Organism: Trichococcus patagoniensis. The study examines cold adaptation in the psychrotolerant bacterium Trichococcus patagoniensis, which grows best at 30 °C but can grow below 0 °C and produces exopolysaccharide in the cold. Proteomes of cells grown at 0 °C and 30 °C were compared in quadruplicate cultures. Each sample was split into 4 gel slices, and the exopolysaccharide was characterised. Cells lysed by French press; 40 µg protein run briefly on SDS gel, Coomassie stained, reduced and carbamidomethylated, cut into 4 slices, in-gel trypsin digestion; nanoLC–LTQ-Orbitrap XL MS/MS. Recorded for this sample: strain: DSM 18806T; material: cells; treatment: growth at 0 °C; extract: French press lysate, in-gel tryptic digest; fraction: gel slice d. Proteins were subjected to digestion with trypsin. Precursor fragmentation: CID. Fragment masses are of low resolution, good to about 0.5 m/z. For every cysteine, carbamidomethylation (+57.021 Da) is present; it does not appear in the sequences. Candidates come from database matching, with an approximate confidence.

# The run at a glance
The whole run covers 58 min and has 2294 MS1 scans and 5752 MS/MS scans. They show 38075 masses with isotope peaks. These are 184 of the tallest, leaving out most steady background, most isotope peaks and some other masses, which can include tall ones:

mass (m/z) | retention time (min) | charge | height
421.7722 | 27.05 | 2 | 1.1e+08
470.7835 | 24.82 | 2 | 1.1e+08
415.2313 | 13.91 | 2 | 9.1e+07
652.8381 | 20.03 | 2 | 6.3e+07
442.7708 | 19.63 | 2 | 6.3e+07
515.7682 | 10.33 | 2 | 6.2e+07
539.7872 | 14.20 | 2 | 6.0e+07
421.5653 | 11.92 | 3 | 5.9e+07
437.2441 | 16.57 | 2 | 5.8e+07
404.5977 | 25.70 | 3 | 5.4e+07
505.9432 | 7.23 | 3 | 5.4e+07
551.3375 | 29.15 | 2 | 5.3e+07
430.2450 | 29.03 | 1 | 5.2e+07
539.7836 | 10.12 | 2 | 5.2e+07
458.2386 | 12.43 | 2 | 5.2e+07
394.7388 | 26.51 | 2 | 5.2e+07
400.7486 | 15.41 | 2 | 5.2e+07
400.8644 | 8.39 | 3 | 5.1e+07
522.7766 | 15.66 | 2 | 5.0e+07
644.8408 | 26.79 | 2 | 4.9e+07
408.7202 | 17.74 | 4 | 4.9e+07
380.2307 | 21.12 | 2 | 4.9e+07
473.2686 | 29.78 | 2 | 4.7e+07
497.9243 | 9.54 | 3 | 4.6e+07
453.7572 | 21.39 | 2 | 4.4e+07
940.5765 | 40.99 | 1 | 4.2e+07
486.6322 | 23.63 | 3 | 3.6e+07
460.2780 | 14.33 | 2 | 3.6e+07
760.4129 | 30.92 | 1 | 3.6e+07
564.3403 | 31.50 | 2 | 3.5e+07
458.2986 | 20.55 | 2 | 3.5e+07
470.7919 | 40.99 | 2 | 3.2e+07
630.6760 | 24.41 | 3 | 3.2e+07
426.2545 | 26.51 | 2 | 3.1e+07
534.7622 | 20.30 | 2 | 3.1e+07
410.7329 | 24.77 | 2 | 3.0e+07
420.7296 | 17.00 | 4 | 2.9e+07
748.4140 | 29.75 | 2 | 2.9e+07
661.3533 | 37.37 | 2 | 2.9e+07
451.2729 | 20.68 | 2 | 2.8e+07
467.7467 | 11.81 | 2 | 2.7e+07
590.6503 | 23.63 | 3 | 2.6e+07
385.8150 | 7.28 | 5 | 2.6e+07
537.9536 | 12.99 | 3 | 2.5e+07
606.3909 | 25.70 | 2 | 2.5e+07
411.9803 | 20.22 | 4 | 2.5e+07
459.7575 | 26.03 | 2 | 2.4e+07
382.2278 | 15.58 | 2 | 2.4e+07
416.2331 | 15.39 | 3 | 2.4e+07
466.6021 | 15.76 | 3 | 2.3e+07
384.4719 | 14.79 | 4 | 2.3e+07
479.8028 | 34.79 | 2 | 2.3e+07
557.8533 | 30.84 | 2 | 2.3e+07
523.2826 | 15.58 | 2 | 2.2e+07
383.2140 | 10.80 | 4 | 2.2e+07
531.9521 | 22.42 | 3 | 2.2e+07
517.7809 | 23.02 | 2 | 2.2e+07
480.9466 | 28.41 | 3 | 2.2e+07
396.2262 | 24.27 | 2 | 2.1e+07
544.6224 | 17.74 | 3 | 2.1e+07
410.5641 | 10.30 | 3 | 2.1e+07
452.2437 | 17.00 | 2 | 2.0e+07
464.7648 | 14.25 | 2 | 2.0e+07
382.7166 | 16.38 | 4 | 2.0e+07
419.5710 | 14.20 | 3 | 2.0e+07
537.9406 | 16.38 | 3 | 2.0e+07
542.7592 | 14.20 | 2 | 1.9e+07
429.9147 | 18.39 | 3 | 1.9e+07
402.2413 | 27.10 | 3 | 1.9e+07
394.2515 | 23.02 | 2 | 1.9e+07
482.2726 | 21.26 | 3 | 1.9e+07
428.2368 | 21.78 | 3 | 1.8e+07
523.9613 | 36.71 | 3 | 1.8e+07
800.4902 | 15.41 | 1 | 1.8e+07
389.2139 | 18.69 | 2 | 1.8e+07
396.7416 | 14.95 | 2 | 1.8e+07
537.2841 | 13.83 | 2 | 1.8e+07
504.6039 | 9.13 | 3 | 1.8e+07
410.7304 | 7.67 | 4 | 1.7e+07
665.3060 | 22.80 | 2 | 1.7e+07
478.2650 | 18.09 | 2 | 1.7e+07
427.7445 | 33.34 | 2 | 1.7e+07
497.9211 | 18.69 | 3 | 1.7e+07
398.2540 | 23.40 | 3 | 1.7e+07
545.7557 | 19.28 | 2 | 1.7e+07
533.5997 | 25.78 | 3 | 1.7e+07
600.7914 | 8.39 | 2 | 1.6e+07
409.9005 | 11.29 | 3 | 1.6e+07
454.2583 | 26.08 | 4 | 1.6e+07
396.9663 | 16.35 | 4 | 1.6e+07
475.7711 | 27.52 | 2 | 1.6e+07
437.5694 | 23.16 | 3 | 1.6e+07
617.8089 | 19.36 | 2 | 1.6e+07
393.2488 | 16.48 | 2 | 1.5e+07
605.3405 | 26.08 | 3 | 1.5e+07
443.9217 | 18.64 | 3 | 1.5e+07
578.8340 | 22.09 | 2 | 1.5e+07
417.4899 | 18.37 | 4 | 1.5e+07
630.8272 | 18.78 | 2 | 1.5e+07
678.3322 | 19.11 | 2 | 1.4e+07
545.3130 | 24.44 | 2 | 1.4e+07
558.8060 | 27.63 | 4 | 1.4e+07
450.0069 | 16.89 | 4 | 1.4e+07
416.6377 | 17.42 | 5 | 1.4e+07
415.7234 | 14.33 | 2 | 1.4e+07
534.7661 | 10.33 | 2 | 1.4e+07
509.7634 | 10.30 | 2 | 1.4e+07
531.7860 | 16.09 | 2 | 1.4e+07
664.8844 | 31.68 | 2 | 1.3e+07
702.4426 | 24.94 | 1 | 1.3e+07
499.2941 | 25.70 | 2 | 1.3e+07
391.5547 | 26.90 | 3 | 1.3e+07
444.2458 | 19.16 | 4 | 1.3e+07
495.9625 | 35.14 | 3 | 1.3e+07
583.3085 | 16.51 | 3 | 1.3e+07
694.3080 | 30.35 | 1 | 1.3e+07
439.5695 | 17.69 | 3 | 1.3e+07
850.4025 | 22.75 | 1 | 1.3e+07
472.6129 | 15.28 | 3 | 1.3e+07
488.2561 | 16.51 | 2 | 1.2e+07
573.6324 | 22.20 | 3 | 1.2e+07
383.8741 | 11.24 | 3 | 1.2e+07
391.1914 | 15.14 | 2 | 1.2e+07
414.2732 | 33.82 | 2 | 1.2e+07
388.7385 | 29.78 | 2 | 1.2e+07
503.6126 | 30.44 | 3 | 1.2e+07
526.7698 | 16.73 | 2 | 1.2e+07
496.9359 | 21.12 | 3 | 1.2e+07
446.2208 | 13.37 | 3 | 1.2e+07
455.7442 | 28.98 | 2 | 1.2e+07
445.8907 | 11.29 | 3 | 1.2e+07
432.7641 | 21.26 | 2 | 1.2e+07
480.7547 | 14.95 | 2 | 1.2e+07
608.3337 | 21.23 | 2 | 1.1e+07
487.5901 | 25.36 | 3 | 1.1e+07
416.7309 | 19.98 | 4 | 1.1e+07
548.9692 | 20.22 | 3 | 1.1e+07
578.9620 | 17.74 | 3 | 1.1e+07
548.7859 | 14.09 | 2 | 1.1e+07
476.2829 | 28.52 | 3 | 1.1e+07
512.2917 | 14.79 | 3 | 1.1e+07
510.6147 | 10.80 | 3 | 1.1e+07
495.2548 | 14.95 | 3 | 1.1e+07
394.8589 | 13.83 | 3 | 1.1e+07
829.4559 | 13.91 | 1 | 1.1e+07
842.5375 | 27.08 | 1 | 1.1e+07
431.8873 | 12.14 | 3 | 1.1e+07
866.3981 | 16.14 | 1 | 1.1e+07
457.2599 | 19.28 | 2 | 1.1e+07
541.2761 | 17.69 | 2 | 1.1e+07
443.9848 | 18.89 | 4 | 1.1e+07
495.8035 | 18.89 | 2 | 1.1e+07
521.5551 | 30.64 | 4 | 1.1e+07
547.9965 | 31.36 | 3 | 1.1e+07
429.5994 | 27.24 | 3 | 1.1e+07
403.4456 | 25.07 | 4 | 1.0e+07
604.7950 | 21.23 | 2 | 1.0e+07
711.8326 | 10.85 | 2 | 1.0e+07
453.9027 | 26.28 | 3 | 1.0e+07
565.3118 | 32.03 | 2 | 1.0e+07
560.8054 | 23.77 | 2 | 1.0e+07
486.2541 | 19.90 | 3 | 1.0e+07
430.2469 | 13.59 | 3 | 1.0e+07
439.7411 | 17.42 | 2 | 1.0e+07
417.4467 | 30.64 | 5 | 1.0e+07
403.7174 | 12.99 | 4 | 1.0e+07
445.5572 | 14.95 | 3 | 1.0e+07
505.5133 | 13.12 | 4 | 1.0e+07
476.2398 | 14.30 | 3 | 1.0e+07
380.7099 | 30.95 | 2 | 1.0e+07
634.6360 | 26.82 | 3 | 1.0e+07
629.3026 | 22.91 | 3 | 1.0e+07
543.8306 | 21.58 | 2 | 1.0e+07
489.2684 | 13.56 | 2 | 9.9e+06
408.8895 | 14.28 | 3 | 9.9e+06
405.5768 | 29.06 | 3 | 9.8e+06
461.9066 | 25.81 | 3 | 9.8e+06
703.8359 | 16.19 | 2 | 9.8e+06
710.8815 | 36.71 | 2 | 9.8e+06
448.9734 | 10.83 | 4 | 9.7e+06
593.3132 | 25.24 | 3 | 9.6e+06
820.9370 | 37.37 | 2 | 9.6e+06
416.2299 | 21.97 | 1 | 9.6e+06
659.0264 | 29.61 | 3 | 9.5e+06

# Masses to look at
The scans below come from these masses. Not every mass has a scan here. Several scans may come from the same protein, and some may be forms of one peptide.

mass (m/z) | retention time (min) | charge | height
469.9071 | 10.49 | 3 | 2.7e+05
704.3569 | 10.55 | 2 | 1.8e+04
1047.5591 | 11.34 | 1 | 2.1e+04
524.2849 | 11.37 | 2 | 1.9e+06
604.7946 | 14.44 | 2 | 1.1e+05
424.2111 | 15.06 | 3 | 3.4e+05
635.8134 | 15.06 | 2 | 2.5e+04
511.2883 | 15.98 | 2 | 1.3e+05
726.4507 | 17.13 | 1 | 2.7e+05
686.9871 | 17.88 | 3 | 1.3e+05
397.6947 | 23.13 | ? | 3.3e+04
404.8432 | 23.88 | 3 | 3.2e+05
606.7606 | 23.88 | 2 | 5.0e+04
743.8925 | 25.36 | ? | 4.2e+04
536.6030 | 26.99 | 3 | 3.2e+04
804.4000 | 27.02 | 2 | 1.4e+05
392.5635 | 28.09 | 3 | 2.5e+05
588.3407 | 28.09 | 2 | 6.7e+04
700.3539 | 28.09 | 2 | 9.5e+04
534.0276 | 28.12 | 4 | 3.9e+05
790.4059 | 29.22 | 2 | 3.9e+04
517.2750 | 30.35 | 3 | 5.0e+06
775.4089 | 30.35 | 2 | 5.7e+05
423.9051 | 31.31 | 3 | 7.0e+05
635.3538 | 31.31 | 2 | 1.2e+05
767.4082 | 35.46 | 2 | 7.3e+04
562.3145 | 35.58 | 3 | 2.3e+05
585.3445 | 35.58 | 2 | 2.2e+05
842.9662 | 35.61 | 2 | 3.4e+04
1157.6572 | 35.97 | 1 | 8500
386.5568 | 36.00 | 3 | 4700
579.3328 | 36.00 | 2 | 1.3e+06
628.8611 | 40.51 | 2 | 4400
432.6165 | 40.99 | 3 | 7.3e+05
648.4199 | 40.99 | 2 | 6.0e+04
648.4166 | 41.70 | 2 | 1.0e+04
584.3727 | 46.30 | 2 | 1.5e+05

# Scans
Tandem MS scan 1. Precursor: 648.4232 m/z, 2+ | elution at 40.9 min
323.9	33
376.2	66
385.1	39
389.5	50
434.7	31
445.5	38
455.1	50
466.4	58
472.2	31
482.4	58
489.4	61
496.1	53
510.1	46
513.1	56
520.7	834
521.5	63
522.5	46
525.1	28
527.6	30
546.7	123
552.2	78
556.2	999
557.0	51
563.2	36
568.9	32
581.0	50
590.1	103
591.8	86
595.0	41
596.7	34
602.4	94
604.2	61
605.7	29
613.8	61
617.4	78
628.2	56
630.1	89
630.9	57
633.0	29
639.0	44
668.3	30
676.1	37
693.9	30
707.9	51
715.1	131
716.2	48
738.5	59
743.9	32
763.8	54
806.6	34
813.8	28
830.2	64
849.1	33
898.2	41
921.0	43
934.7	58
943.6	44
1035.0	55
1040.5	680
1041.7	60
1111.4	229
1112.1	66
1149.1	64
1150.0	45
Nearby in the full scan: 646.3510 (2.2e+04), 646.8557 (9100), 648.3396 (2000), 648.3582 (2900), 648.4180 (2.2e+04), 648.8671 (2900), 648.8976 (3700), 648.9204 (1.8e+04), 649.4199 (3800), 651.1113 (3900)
Match: LAAPLDLLITKK
ID confidence: very strong, 99%
Fragment assignments: 376.2 = y3 | 489.4 = y4 | 520.7 = y9++ | 556.2 = y10++ | 591.8 = y11++ | 602.4 = y5 | 715.1 = y6 | 716.2 = y6 13C | 943.6 = y8 | 1040.5 = y9 | 1111.4 = y10

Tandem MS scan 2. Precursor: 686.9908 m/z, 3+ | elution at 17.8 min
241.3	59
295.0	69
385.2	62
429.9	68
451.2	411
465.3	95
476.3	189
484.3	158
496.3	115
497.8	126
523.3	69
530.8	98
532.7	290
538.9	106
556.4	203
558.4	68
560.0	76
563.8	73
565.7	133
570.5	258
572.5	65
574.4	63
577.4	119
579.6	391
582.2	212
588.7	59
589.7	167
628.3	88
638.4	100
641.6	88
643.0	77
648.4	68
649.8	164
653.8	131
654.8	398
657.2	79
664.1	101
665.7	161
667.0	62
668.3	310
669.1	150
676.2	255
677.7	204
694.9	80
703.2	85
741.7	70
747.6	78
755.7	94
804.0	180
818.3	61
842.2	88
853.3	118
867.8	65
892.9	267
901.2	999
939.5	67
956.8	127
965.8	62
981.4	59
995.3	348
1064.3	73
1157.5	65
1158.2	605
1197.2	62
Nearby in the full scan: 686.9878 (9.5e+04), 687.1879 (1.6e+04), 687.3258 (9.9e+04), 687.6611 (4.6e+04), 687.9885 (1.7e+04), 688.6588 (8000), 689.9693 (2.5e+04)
Match: M[+15.9949]GM[+15.9949]TEKADVYPQSLSGGQK
ID confidence: very strong, 99%
Fragment assignments: 295.0 = y6++ | 451.2 = y9++ | 476.3 = y5 | 532.7 = y10++ | 579.6 = b10++ | 582.2 = b5 or y11++ | 628.3 = b11++ | 676.2 = y7 | 804.0 = y15++ | 892.9 = b17++ | 901.2 = y9 | 956.8 = b18++ or y18++ | 995.3 = b9 | 1064.3 = y10 | 1158.2 = b10

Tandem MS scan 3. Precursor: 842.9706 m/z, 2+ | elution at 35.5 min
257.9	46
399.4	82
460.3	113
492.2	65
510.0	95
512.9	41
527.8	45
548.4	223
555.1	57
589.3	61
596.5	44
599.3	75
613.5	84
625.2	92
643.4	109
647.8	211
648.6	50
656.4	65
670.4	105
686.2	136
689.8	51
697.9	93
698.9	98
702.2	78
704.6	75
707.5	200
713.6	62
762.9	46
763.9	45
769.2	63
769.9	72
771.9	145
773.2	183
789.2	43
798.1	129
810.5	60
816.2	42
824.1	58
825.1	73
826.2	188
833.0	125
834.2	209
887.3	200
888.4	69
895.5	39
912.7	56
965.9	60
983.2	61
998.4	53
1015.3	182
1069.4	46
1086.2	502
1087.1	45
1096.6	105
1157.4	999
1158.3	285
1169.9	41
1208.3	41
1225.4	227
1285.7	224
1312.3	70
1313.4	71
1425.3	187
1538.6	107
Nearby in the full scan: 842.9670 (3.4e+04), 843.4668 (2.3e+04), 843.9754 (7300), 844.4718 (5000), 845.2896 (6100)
Match: AAEQKAAQNALESLIK
ID confidence: very strong, 99%
Fragment assignments: 399.4 = b8++ | 460.3 = y4 | 510.0 = b5-H2O | 589.3 = y5 | 599.3 = b6 | 643.4 = y12++ | 702.2 = y6 | 707.5 = y13++ | 771.9 = y14++ | 773.2 = y7 | 798.1 = b8 | 887.3 = y8 | 888.4 = y8 13C | 983.2 = b10 | 998.4 = y9-NH3 | 1015.3 = y9 | 1069.4 = y10-NH3 | 1086.2 = y10 | 1087.1 = y10 13C | 1096.6 = b11 | 1157.4 = y11 | 1158.3 = y11 13C | 1208.3 = b12-NH3 | 1225.4 = b12 | 1285.7 = y12 | 1312.3 = b13 | 1313.4 = b13 13C | 1425.3 = b14 | 1538.6 = b15

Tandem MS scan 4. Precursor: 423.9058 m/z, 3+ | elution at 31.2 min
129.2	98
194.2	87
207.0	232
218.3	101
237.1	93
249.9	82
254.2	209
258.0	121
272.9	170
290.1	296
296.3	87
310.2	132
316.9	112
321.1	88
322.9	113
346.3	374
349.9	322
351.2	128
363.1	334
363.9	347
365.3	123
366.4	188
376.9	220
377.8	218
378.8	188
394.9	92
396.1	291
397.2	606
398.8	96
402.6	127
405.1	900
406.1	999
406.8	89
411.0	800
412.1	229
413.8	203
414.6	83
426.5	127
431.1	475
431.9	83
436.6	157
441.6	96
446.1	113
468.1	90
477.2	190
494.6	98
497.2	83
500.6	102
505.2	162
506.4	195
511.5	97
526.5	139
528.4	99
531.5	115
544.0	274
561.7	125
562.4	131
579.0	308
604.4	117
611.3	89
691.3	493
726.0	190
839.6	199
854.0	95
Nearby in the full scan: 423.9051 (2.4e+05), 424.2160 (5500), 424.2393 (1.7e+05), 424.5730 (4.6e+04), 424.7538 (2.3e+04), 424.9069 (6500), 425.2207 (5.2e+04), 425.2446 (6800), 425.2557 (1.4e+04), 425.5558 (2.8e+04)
Match: VHNIDFLNVAK
ID confidence: very strong, 99%
Fragment assignments: 290.1 = b5++ | 316.9 = y3 | 346.3 = y6++ | 363.9 = b6++ | 431.1 = y4 | 446.1 = b4-H2O | 477.2 = b8++ | 526.5 = b9++ | 544.0 = y5 | 562.4 = b10++ | 579.0 = b5 | 691.3 = y6

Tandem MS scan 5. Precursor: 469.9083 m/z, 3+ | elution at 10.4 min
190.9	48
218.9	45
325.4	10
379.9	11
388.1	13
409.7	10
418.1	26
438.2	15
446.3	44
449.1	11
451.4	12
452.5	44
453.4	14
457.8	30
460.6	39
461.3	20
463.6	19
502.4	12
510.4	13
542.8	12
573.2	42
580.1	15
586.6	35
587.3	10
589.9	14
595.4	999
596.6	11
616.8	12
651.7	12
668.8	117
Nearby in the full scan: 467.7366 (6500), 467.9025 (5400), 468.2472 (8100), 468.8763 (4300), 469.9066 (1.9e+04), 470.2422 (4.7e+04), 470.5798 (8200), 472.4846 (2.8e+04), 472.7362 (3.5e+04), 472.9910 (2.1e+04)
Match: AFGKVM[+15.9949]GQGQGPSK
ID confidence: very strong, 99%
Fragment assignments: 190.9 = a2 | 218.9 = b2 | 418.1 = b8++ | 446.3 = y13+++ | 573.2 = y6 | 595.4 = y12++ | 668.8 = y13++

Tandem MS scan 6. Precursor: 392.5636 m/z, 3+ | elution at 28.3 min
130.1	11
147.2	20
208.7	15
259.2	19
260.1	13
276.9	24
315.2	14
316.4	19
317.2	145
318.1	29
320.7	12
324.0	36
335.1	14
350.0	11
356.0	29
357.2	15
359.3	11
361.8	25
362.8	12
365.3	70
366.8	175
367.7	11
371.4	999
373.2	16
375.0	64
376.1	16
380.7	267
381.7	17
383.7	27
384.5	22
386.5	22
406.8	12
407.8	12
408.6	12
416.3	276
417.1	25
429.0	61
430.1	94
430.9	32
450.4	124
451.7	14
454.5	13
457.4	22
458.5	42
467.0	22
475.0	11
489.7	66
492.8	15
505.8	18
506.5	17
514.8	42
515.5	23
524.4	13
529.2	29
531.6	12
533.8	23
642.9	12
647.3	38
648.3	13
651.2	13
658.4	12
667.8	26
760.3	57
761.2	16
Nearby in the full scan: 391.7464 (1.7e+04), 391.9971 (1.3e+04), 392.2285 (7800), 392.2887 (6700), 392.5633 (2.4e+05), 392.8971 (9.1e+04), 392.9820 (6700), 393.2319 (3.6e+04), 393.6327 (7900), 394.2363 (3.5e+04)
Match: M[+15.9949]ELKELVGLK
ID confidence: very strong, 99%
Fragment assignments: 147.2 = y1 | 276.9 = b2 | 317.2 = y3 | 324.0 = b5++ | 371.4 = b6-H2O++ | 380.7 = b6++ | 416.3 = y4 | 417.1 = y4 13C | 430.1 = b7++ | 450.4 = y8++ | 514.8 = y9++ | 529.2 = y5 | 647.3 = b5 | 648.3 = b5 13C | 760.3 = b6 | 761.2 = b6 13C

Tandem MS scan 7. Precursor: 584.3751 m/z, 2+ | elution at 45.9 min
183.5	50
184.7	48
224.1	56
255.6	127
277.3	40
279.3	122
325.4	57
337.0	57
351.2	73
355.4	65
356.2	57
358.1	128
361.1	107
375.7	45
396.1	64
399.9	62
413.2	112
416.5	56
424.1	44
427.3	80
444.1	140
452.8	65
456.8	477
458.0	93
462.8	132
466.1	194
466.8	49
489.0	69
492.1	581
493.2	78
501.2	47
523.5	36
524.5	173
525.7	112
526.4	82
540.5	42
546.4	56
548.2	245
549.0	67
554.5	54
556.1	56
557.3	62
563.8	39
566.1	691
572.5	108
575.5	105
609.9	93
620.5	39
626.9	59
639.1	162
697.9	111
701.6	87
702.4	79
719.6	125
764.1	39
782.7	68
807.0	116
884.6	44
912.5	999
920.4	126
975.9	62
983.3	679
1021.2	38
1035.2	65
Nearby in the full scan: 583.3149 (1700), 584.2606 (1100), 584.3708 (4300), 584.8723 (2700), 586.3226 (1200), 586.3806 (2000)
Relative to scan 1, this peptide measures about 128.10 Da lighter. Moved by the same mass, divided by the ion's charge: that scan's y4 to 361.1 (y3 here), y9 to 912.5 (y8 here), y9++ to 456.8 (y8++ here), y10 to 983.3 (y9 here), y10++ to 492.1 (y9++ here).
Match: LAAPLDLLITK
ID confidence: strong, 95%
Fragment assignments: 361.1 = y3 | 456.8 = y8++ | 466.1 = b5 | 492.1 = y9++ | 575.5 = precursor-H2O++ | 912.5 = y8 | 920.4 = b9 | 983.3 = y9

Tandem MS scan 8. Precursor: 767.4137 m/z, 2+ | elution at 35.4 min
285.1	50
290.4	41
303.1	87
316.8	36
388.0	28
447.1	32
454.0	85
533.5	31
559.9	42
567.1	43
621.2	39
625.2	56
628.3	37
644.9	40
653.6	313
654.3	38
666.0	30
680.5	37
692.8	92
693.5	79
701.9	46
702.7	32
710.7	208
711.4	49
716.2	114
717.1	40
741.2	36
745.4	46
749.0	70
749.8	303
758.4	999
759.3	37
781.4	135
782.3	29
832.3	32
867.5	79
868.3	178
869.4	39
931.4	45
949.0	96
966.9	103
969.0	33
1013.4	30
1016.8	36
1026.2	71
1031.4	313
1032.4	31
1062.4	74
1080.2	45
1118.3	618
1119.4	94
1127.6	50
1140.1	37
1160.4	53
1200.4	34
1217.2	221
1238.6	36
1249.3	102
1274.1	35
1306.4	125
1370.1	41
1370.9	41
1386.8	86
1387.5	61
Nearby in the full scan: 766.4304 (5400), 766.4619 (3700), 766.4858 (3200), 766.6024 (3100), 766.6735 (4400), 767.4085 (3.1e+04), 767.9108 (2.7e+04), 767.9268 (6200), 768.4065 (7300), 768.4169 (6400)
Match: INGMSYSTLIHGLK
ID confidence: very strong, 99%
Fragment assignments: 285.1 = b3 | 388.0 = a4 | 454.0 = y4 | 567.1 = y5 | 625.2 = y11++ | 653.6 = y12++ | 666.0 = b6 | 710.7 = y13++ | 758.4 = precursor-H2O++ | 781.4 = y7 | 782.3 = y7 13C | 868.3 = y8 | 869.4 = y8 13C | 949.0 = b9-H2O | 1013.4 = y9-H2O | 1031.4 = y9 | 1032.4 = y9 13C | 1062.4 = b10-H2O | 1080.2 = b10 | 1118.3 = y10 | 1119.4 = y10 13C | 1200.4 = b11-NH3 | 1217.2 = b11 | 1249.3 = y11 | 1306.4 = y12 | 1387.5 = b13

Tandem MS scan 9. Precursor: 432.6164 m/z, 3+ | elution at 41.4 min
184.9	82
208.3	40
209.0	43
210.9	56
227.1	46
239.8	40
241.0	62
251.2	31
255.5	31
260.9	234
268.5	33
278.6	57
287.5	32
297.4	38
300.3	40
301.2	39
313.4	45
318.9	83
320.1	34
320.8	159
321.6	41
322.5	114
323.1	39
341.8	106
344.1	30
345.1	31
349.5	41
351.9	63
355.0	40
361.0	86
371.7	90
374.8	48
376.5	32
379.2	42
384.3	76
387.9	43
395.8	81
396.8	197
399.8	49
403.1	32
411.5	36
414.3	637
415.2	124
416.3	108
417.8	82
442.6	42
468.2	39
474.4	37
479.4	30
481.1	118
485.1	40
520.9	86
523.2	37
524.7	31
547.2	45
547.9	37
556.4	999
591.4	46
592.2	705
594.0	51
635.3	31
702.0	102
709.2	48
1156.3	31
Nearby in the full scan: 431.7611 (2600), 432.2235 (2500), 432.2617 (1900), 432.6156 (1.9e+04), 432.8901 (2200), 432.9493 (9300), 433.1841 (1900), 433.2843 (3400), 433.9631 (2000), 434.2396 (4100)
Match: unassigned

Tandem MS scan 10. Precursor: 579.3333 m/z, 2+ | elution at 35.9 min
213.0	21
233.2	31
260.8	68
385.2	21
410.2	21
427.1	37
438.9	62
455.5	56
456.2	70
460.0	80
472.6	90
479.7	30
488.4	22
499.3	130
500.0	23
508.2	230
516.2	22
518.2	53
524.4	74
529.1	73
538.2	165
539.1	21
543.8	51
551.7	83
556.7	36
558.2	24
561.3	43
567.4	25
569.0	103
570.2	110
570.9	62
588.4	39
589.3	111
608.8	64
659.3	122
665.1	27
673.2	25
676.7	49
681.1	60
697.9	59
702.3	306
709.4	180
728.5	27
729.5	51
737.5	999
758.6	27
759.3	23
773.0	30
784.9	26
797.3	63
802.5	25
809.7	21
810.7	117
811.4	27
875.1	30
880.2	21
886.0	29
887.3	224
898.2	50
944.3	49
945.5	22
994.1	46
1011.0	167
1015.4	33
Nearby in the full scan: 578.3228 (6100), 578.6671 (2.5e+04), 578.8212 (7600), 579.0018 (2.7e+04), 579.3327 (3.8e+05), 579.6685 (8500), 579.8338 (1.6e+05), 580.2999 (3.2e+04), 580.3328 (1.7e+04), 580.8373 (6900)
Against scan 3, the neutral mass is about 527.27 Da lighter. Shared peaks include that scan's y4, y5, y6, y8 and y9. Shifted by that mass, divided by the ion's charge: that scan's b10 to 456.2 (b5 here), b11 to 569.0 (b6 here), b14 to 898.2 (b9 here), y14++ to 508.2 (y9++ here).
Match: AAQNALESLIK
ID confidence: very strong, 99%
Fragment assignments: 456.2 = b5 | 460.0 = y4 | 499.3 = y9-H2O++ | 508.2 = y9++ | 569.0 = b6 | 570.2 = precursor-H2O++ | 589.3 = y5 | 681.1 = b7-NH3 | 702.3 = y6 | 880.2 = b9-H2O | 887.3 = y8 | 898.2 = b9 | 1015.4 = y9

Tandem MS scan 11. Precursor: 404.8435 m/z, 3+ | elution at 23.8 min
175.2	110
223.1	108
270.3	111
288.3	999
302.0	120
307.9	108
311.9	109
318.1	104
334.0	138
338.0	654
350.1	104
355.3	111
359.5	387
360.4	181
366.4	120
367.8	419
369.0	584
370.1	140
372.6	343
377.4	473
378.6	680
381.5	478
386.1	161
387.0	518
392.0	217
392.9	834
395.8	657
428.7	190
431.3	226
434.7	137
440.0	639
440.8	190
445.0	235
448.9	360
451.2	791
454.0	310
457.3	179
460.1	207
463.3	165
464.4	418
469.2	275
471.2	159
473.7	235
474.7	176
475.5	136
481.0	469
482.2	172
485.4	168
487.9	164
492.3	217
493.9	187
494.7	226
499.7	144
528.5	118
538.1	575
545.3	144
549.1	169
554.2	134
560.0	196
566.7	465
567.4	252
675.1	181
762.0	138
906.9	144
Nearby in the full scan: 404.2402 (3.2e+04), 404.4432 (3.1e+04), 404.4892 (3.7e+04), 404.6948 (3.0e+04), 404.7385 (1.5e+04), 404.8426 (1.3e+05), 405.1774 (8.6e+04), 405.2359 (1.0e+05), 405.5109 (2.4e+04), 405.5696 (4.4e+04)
Match: DCHFDSYIR
ID confidence: very strong, 99%
Fragment assignments: 175.2 = y1 | 288.3 = y2 | 338.0 = b5++ | 381.5 = b6++ | 451.2 = y3 | 463.3 = b7++ | 469.2 = y7++ | 538.1 = y4 | 560.0 = b4 | 675.1 = b5 | 762.0 = b6

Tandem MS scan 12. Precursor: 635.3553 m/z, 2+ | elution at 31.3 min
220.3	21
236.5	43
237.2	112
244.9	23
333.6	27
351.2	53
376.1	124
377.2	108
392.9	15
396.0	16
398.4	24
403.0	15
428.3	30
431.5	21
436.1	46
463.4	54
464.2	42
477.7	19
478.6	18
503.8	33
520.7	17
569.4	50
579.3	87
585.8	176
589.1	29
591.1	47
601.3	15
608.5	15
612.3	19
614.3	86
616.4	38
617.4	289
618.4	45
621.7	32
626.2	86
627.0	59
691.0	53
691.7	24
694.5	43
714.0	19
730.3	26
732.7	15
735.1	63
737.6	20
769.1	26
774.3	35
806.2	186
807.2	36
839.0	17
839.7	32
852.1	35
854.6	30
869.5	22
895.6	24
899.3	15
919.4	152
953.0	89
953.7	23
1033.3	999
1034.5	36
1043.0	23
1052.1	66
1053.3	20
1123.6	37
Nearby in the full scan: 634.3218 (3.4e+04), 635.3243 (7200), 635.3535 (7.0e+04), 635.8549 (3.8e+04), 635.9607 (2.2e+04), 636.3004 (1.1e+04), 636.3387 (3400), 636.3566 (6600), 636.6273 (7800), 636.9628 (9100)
Match: VHNIDFLNVAK
ID confidence: very strong, 99%
Fragment assignments: 237.2 = b2 | 436.1 = a4 | 579.3 = b5 | 585.8 = y10++ | 626.2 = precursor-H2O++ | 806.2 = y7 | 807.2 = y7 13C | 919.4 = y8 | 1033.3 = y9 | 1123.6 = b10

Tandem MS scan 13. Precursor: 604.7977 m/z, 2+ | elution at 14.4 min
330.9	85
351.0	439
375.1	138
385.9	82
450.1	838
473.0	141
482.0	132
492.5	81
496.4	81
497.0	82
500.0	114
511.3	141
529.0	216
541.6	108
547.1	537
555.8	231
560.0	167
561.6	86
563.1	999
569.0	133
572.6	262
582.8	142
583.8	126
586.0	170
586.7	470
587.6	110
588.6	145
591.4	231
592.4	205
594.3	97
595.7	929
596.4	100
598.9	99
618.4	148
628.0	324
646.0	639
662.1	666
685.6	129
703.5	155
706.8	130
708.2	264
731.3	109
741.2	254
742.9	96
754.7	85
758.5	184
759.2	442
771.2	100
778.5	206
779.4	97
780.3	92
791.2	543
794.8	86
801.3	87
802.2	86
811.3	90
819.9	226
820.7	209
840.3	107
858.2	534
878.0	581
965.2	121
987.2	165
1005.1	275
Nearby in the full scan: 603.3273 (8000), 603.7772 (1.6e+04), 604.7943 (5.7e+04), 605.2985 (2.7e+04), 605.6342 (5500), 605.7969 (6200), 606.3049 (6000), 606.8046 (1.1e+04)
Match: AGDSSEVIVM[+15.9949]GK
ID confidence: very strong, 99%
Fragment assignments: 330.9 = b4 | 351.0 = y3 | 450.1 = y4 | 529.0 = b6-H2O | 547.1 = b6 | 563.1 = y5 | 595.7 = precursor-H2O++ | 628.0 = b7-H2O | 646.0 = b7 | 662.1 = y6 | 741.2 = b8-H2O | 759.2 = b8 | 791.2 = y7 | 840.3 = b9-H2O | 858.2 = b9 | 878.0 = y8 | 965.2 = y9 | 987.2 = b10-H2O

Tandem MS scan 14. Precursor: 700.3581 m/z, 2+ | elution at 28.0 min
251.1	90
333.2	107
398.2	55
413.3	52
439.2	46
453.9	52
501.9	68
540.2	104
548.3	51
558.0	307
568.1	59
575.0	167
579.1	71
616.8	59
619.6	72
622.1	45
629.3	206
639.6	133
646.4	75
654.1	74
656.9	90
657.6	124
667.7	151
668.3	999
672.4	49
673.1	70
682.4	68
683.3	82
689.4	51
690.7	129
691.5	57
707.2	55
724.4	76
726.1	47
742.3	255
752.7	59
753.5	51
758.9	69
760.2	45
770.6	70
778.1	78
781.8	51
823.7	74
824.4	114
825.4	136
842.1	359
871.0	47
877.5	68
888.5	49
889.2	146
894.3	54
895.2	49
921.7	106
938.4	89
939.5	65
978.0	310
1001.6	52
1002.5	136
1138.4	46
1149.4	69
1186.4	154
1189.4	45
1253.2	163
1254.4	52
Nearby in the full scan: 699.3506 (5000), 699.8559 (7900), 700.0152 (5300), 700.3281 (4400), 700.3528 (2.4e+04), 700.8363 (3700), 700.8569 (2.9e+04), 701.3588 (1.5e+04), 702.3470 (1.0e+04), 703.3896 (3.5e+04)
Match: none found

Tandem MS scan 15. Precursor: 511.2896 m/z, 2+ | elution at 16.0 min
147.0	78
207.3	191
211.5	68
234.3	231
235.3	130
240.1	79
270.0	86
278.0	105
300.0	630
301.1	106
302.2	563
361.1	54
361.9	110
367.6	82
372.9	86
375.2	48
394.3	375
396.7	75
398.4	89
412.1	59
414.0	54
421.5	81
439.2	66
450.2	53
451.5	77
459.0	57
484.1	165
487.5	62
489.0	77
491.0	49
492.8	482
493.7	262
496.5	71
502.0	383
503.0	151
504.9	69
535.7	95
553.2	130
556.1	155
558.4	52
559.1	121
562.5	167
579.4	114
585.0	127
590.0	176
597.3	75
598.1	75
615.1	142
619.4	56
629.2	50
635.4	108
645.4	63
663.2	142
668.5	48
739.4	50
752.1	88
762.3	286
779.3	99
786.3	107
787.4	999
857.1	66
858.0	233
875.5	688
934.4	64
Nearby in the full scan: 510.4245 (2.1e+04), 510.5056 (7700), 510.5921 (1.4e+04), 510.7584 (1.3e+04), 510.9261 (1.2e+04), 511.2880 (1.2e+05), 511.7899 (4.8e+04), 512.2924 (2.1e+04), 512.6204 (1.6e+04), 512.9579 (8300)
Match: SFGDKQVLK
ID confidence: very strong, 99%
Fragment assignments: 147.0 = y1 | 394.3 = y7++ | 502.0 = precursor-H2O++ | 597.3 = y5-H2O | 615.1 = y5 | 645.4 = b6-H2O | 663.2 = b6 | 762.3 = b7 | 787.4 = y7 | 875.5 = b8 | 934.4 = y8

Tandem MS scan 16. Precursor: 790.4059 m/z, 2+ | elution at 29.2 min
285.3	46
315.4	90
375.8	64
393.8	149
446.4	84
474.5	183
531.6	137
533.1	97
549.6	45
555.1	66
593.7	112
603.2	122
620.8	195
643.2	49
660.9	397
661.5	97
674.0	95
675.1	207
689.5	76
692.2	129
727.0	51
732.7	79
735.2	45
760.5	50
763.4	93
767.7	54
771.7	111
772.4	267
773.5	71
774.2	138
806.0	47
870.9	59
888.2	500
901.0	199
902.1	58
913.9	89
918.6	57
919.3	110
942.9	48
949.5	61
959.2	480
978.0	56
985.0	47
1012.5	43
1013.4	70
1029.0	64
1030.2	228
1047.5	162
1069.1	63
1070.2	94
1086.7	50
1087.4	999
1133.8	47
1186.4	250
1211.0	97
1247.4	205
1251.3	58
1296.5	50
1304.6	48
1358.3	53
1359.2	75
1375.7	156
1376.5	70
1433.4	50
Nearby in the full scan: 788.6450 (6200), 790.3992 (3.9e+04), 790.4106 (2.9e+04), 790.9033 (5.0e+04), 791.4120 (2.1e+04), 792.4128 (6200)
Match: ETYVGAANIQSLEGK
ID confidence: very strong, 99%
Fragment assignments: 375.8 = b3-H2O | 393.8 = b3 | 533.1 = y5 | 593.7 = y12++ | 603.2 = b6-H2O | 620.8 = b6 | 643.2 = y6-H2O | 660.9 = y6 | 674.0 = b7-H2O | 675.1 = y13++ or b7-NH3 | 692.2 = b7 | 774.2 = y7 | 806.0 = b8 | 888.2 = y8 | 919.3 = b9 | 959.2 = y9 | 1012.5 = y10-H2O | 1013.4 = y10-NH3 | 1030.2 = y10 or b10-NH3 | 1047.5 = b10 | 1087.4 = y11 | 1186.4 = y12 | 1247.4 = b12 | 1376.5 = b13

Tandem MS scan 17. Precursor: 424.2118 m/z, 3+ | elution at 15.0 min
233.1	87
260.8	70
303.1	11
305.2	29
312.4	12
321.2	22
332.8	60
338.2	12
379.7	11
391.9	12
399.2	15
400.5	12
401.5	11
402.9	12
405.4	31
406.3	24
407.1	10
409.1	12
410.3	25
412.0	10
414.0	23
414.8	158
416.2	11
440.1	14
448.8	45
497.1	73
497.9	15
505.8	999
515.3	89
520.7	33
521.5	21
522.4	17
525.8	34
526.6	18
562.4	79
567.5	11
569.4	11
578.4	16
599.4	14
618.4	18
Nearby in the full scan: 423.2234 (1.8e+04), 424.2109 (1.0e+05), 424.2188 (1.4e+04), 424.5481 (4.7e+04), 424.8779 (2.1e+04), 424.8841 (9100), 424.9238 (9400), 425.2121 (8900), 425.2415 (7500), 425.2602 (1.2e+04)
Match: FINSGYEERR
ID confidence: strong, 90%
Fragment assignments: 233.1 = a2 | 332.8 = b6-H2O++ | 405.4 = y6++ | 448.8 = y7++ | 505.8 = y8++ | 562.4 = y9++

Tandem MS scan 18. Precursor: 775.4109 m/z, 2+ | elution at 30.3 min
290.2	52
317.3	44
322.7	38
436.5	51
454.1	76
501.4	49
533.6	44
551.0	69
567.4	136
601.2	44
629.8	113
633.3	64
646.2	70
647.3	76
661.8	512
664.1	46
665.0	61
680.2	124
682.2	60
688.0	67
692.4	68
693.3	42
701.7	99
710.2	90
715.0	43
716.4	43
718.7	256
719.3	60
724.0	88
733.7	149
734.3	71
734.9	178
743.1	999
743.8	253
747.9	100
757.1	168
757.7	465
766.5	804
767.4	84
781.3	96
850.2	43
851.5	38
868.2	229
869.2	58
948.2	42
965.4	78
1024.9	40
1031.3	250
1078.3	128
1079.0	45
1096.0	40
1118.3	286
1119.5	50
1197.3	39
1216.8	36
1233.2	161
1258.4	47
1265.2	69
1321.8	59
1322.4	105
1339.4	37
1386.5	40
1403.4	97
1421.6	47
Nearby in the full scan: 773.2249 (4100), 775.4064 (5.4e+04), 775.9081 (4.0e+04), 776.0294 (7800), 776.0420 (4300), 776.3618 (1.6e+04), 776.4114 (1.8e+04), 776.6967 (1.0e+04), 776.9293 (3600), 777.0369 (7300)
Compared with scan 8, this peptide measures about 15.99 Da heavier. Recurring here: scan 8's y4, y5, y7, y8, y9 and y10. Shifted by that mass, divided by the ion's charge: scan 8's b6 to 682.2, b11 to 1233.2, b13 to 1403.4, y12 to 1322.4, y12++ to 661.8.
Match: INGM[+15.9949]SYSTLIHGLK
ID confidence: very strong, 99%
Fragment assignments: 454.1 = y4 | 567.4 = y5 | 661.8 = y12++ | 664.1 = b6-H2O | 665.0 = b6-NH3 | 680.2 = y6 | 682.2 = b6 | 718.7 = y13++ | 766.5 = precursor-H2O++ | 781.3 = y7 | 850.2 = y8-H2O | 868.2 = y8 | 869.2 = y8 13C | 965.4 = b9-H2O | 1031.3 = y9 | 1078.3 = b10-H2O | 1118.3 = y10 | 1119.5 = y10 13C | 1233.2 = b11 | 1322.4 = y12 | 1386.5 = b13-NH3 | 1403.4 = b13

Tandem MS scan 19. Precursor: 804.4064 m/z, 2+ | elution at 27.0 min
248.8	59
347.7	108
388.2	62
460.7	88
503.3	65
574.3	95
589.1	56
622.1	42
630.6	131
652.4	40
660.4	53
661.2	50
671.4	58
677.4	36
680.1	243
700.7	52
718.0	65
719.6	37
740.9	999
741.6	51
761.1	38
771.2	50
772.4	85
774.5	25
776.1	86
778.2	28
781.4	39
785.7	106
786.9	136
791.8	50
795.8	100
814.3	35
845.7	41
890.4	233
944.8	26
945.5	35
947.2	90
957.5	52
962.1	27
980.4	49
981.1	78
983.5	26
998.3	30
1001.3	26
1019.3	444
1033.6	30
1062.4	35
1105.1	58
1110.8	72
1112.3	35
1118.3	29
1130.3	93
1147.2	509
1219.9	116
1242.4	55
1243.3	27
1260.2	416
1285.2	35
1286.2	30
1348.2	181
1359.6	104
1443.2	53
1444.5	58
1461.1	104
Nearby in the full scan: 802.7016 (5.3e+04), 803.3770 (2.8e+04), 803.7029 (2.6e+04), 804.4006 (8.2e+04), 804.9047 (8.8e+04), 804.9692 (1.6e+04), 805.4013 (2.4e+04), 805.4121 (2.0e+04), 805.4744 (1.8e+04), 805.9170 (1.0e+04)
Match: TFVIQENDSADQLK
ID confidence: very strong, 99%
Fragment assignments: 248.8 = b2 | 347.7 = b3 | 388.2 = y3 | 574.3 = y5 or y10++ | 589.1 = b5 | 630.6 = y11++ | 680.1 = y12++ | 718.0 = b6 | 776.1 = y7 | 814.3 = b7-H2O | 890.4 = y8 | 947.2 = b8 | 1001.3 = y9-H2O | 1019.3 = y9 | 1105.1 = b10 | 1130.3 = y10-NH3 | 1147.2 = y10 | 1242.4 = y11-H2O | 1260.2 = y11 | 1348.2 = b12 | 1359.6 = y12 | 1444.5 = b13-NH3

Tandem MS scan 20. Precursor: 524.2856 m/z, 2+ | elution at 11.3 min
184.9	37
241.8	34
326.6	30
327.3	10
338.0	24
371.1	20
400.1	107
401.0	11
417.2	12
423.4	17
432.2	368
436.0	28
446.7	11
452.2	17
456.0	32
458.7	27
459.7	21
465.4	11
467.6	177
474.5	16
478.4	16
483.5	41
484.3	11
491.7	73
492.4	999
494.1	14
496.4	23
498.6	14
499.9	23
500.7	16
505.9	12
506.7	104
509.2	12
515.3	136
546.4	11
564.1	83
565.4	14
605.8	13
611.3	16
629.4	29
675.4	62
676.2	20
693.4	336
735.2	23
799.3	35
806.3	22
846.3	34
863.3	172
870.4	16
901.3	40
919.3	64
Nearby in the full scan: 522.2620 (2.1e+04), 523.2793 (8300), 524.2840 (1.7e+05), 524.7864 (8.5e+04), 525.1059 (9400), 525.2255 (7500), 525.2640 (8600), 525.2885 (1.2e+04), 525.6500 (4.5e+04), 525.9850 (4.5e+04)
Match: LAGIEM[+15.9949]NRK
ID confidence: very strong, 99%
Fragment assignments: 184.9 = b2 | 241.8 = b3 | 400.1 = y3-NH3 | 401.0 = y3-NH3 13C | 432.2 = y7++ | 467.6 = y8++ | 515.3 = precursor-H2O++ | 564.1 = y4 | 693.4 = y5 | 806.3 = y6 | 846.3 = y7-NH3 | 863.3 = y7 | 901.3 = b8

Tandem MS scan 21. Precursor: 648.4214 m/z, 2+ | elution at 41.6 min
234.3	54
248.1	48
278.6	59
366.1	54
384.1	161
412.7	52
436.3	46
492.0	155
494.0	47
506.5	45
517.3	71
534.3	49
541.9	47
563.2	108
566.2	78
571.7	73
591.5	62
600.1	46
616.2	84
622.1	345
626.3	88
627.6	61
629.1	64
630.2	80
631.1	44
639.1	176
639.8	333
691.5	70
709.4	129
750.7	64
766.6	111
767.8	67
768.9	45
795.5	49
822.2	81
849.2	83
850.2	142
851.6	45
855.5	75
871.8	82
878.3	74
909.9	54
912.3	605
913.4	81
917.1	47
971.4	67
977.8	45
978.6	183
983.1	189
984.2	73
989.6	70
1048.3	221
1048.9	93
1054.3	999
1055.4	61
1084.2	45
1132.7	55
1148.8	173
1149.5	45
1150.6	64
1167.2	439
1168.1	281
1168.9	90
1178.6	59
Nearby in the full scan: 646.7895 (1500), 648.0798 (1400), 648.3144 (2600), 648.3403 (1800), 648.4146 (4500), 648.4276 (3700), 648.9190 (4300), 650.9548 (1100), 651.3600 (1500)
Relative to scan 7, the neutral mass is about 128.09 Da heavier. The peaks in common include scan 7's y8 and y9++. Shifted by that mass: scan 7's b9 to 1048.3 (b10 here).
Match: KLAAPLDLLITK
ID confidence: very strong, 99%
Fragment assignments: 248.1 = y2 | 366.1 = b4-H2O | 384.1 = b4 | 492.0 = y9++ | 639.1 = precursor-H2O++ | 709.4 = b7 | 822.2 = b8 | 912.3 = y8 | 913.4 = y8 13C | 1048.3 = b10 | 1054.3 = y10 | 1055.4 = y10 13C | 1150.6 = y11-NH3 | 1167.2 = y11 | 1168.1 = y11 13C

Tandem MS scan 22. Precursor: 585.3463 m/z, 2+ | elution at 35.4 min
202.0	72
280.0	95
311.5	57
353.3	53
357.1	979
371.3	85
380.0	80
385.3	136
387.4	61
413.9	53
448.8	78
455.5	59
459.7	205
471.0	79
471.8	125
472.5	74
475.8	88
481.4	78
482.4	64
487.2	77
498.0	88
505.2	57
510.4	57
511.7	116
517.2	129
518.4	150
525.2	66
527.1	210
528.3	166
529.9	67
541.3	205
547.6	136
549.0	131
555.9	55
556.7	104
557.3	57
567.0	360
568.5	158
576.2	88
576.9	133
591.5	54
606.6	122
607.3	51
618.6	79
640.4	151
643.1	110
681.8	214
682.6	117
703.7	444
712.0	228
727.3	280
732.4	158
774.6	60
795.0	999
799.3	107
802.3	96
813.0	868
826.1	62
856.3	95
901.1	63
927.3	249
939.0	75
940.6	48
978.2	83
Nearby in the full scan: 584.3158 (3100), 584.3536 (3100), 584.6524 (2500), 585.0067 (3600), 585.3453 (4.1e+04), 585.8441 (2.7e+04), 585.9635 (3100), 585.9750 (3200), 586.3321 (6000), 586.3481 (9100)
Match: ELAESLGIPLK
ID confidence: very strong, 98%
Fragment assignments: 357.1 = y3 | 527.1 = y5 | 529.9 = b5 | 576.2 = precursor-H2O++ | 640.4 = y6 | 643.1 = b6 | 727.3 = y7 | 813.0 = b8 | 856.3 = y8 | 927.3 = y9

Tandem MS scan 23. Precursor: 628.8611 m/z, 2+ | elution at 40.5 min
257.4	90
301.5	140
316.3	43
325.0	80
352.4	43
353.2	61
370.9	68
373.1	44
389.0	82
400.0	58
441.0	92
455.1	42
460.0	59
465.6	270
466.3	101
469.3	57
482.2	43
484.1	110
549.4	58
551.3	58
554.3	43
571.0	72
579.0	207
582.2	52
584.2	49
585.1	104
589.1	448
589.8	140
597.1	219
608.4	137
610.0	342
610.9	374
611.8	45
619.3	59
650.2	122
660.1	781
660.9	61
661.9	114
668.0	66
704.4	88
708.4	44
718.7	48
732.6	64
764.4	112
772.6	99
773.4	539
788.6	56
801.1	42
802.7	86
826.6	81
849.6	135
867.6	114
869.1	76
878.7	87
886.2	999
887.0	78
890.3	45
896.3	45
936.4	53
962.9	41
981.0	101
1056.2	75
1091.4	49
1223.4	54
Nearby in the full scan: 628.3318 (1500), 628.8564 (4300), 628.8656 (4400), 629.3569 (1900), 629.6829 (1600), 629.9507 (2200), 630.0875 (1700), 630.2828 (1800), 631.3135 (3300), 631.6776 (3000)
Match: EAGILLAEALEK
ID confidence: very strong, 99%
Fragment assignments: 353.2 = b4-H2O | 389.0 = y3 | 460.0 = y4 | 484.1 = b5 | 589.1 = y5 | 597.1 = b6 | 650.2 = b7-H2O | 660.1 = y6 | 668.0 = b7 | 773.4 = y7 | 886.2 = y8 | 887.0 = y8 13C

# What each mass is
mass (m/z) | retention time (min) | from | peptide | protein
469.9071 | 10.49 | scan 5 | AFGKVM[+15.9949]GQGQGPSK | rnc
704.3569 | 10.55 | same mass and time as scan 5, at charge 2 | AFGKVM[+15.9949]GQGQGPSK | rnc
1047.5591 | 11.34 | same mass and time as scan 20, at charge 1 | LAGIEM[+15.9949]NRK | rplT
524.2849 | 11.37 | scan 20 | LAGIEM[+15.9949]NRK | rplT
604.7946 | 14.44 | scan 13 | AGDSSEVIVM[+15.9949]GK | BglG family transcriptional antiterminator (A0A2T5IDT3)
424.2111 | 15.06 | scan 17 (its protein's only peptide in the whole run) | FINSGYEERR | Acyl-CoA hydrolase (A0A2T5I952) (rests on one peptide)
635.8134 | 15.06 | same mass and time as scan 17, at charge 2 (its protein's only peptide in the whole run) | FINSGYEERR | Acyl-CoA hydrolase (A0A2T5I952) (rests on one peptide)
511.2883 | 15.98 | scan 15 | SFGDKQVLK | Amino acid ABC transporter ATP-binding protein (PAAT family) (A0A2T5IHL4)
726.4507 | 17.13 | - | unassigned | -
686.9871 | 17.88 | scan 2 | M[+15.9949]GM[+15.9949]TEKADVYPQSLSGGQK | Amino acid ABC transporter ATP-binding protein (PAAT family) (A0A2T5IHL4)
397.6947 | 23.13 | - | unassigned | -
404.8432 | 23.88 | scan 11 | DCHFDSYIR | rnc
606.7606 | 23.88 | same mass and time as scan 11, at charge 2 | DCHFDSYIR | rnc
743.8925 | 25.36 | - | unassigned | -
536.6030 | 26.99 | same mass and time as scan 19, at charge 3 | TFVIQENDSADQLK | BglG family transcriptional antiterminator (A0A2T5IDT3)
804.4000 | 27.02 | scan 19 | TFVIQENDSADQLK | BglG family transcriptional antiterminator (A0A2T5IDT3)
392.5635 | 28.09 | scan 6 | M[+15.9949]ELKELVGLK | rpiA
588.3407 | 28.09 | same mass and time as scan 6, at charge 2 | M[+15.9949]ELKELVGLK | rpiA
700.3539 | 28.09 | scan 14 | unassigned | -
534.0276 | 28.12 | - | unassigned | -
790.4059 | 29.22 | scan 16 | ETYVGAANIQSLEGK | Putative phosphoribosyltransferase (A0A2T5IMQ7)
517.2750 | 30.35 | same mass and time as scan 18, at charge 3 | INGM[+15.9949]SYSTLIHGLK | rplT
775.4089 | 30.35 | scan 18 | INGM[+15.9949]SYSTLIHGLK | rplT
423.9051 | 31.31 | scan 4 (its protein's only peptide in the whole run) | VHNIDFLNVAK | Glycerol operon regulatory protein (A0A2T5IPE4) (rests on one peptide)
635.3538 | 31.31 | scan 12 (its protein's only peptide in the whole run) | VHNIDFLNVAK | Glycerol operon regulatory protein (A0A2T5IPE4) (rests on one peptide)
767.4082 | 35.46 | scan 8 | INGMSYSTLIHGLK | rplT
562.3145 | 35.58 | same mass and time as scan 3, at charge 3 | AAEQKAAQNALESLIK | rnc
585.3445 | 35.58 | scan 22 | ELAESLGIPLK | rpiA
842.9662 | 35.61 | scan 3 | AAEQKAAQNALESLIK | rnc
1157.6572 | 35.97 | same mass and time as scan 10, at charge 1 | AAQNALESLIK | rnc
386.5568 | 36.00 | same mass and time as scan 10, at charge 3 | AAQNALESLIK | rnc
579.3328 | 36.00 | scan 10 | AAQNALESLIK | rnc
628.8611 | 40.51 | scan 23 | EAGILLAEALEK | Putative phosphoribosyltransferase (A0A2T5IMQ7)
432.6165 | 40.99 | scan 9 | unassigned | -
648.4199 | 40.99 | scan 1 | LAAPLDLLITKK | Putative phosphoribosyltransferase (A0A2T5IMQ7)
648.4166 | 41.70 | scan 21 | KLAAPLDLLITK | Putative phosphoribosyltransferase (A0A2T5IMQ7)
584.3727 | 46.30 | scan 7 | LAAPLDLLITK | Putative phosphoribosyltransferase (A0A2T5IMQ7)

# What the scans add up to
- Scans 1, 7, 16, 21 and 23: 5 peptides of Putative phosphoribosyltransferase (C8U37_1052, A0A2T5IMQ7). These scans cover residues 8-19, 44-56 and 107-121 of its 217 residues.
- Scans 2 and 15: 2 peptides of Amino acid ABC transporter ATP-binding protein (PAAT family) (C8U37_11458, A0A2T5IHL4). These scans cover residues 10-18 and 124-142 of its 240 residues.
- Scans 3, 5, 10 and 11: 4 peptides of Ribonuclease 3 (rnc, A0A2T5IAF0). These scans cover residues 93-101, 199-212 and 214-229 of its 229 residues.
- Scans 6 and 22: 2 peptides of Ribose-5-phosphate isomerase A (rpiA, A0A2T5IMT2). These scans cover residues 1-10 and 58-68 of its 225 residues.
- Scans 8, 18 and 20: 2 peptides of Large ribosomal subunit protein bL20 (rplT, A0A2T5IQY7). These scans cover residues 71-93 of its 119 residues.
- Scans 13 and 19: 2 peptides of BglG family transcriptional antiterminator (C8U37_11913, A0A2T5IDT3). These scans cover residues 16-27 and 47-60 of its 279 residues.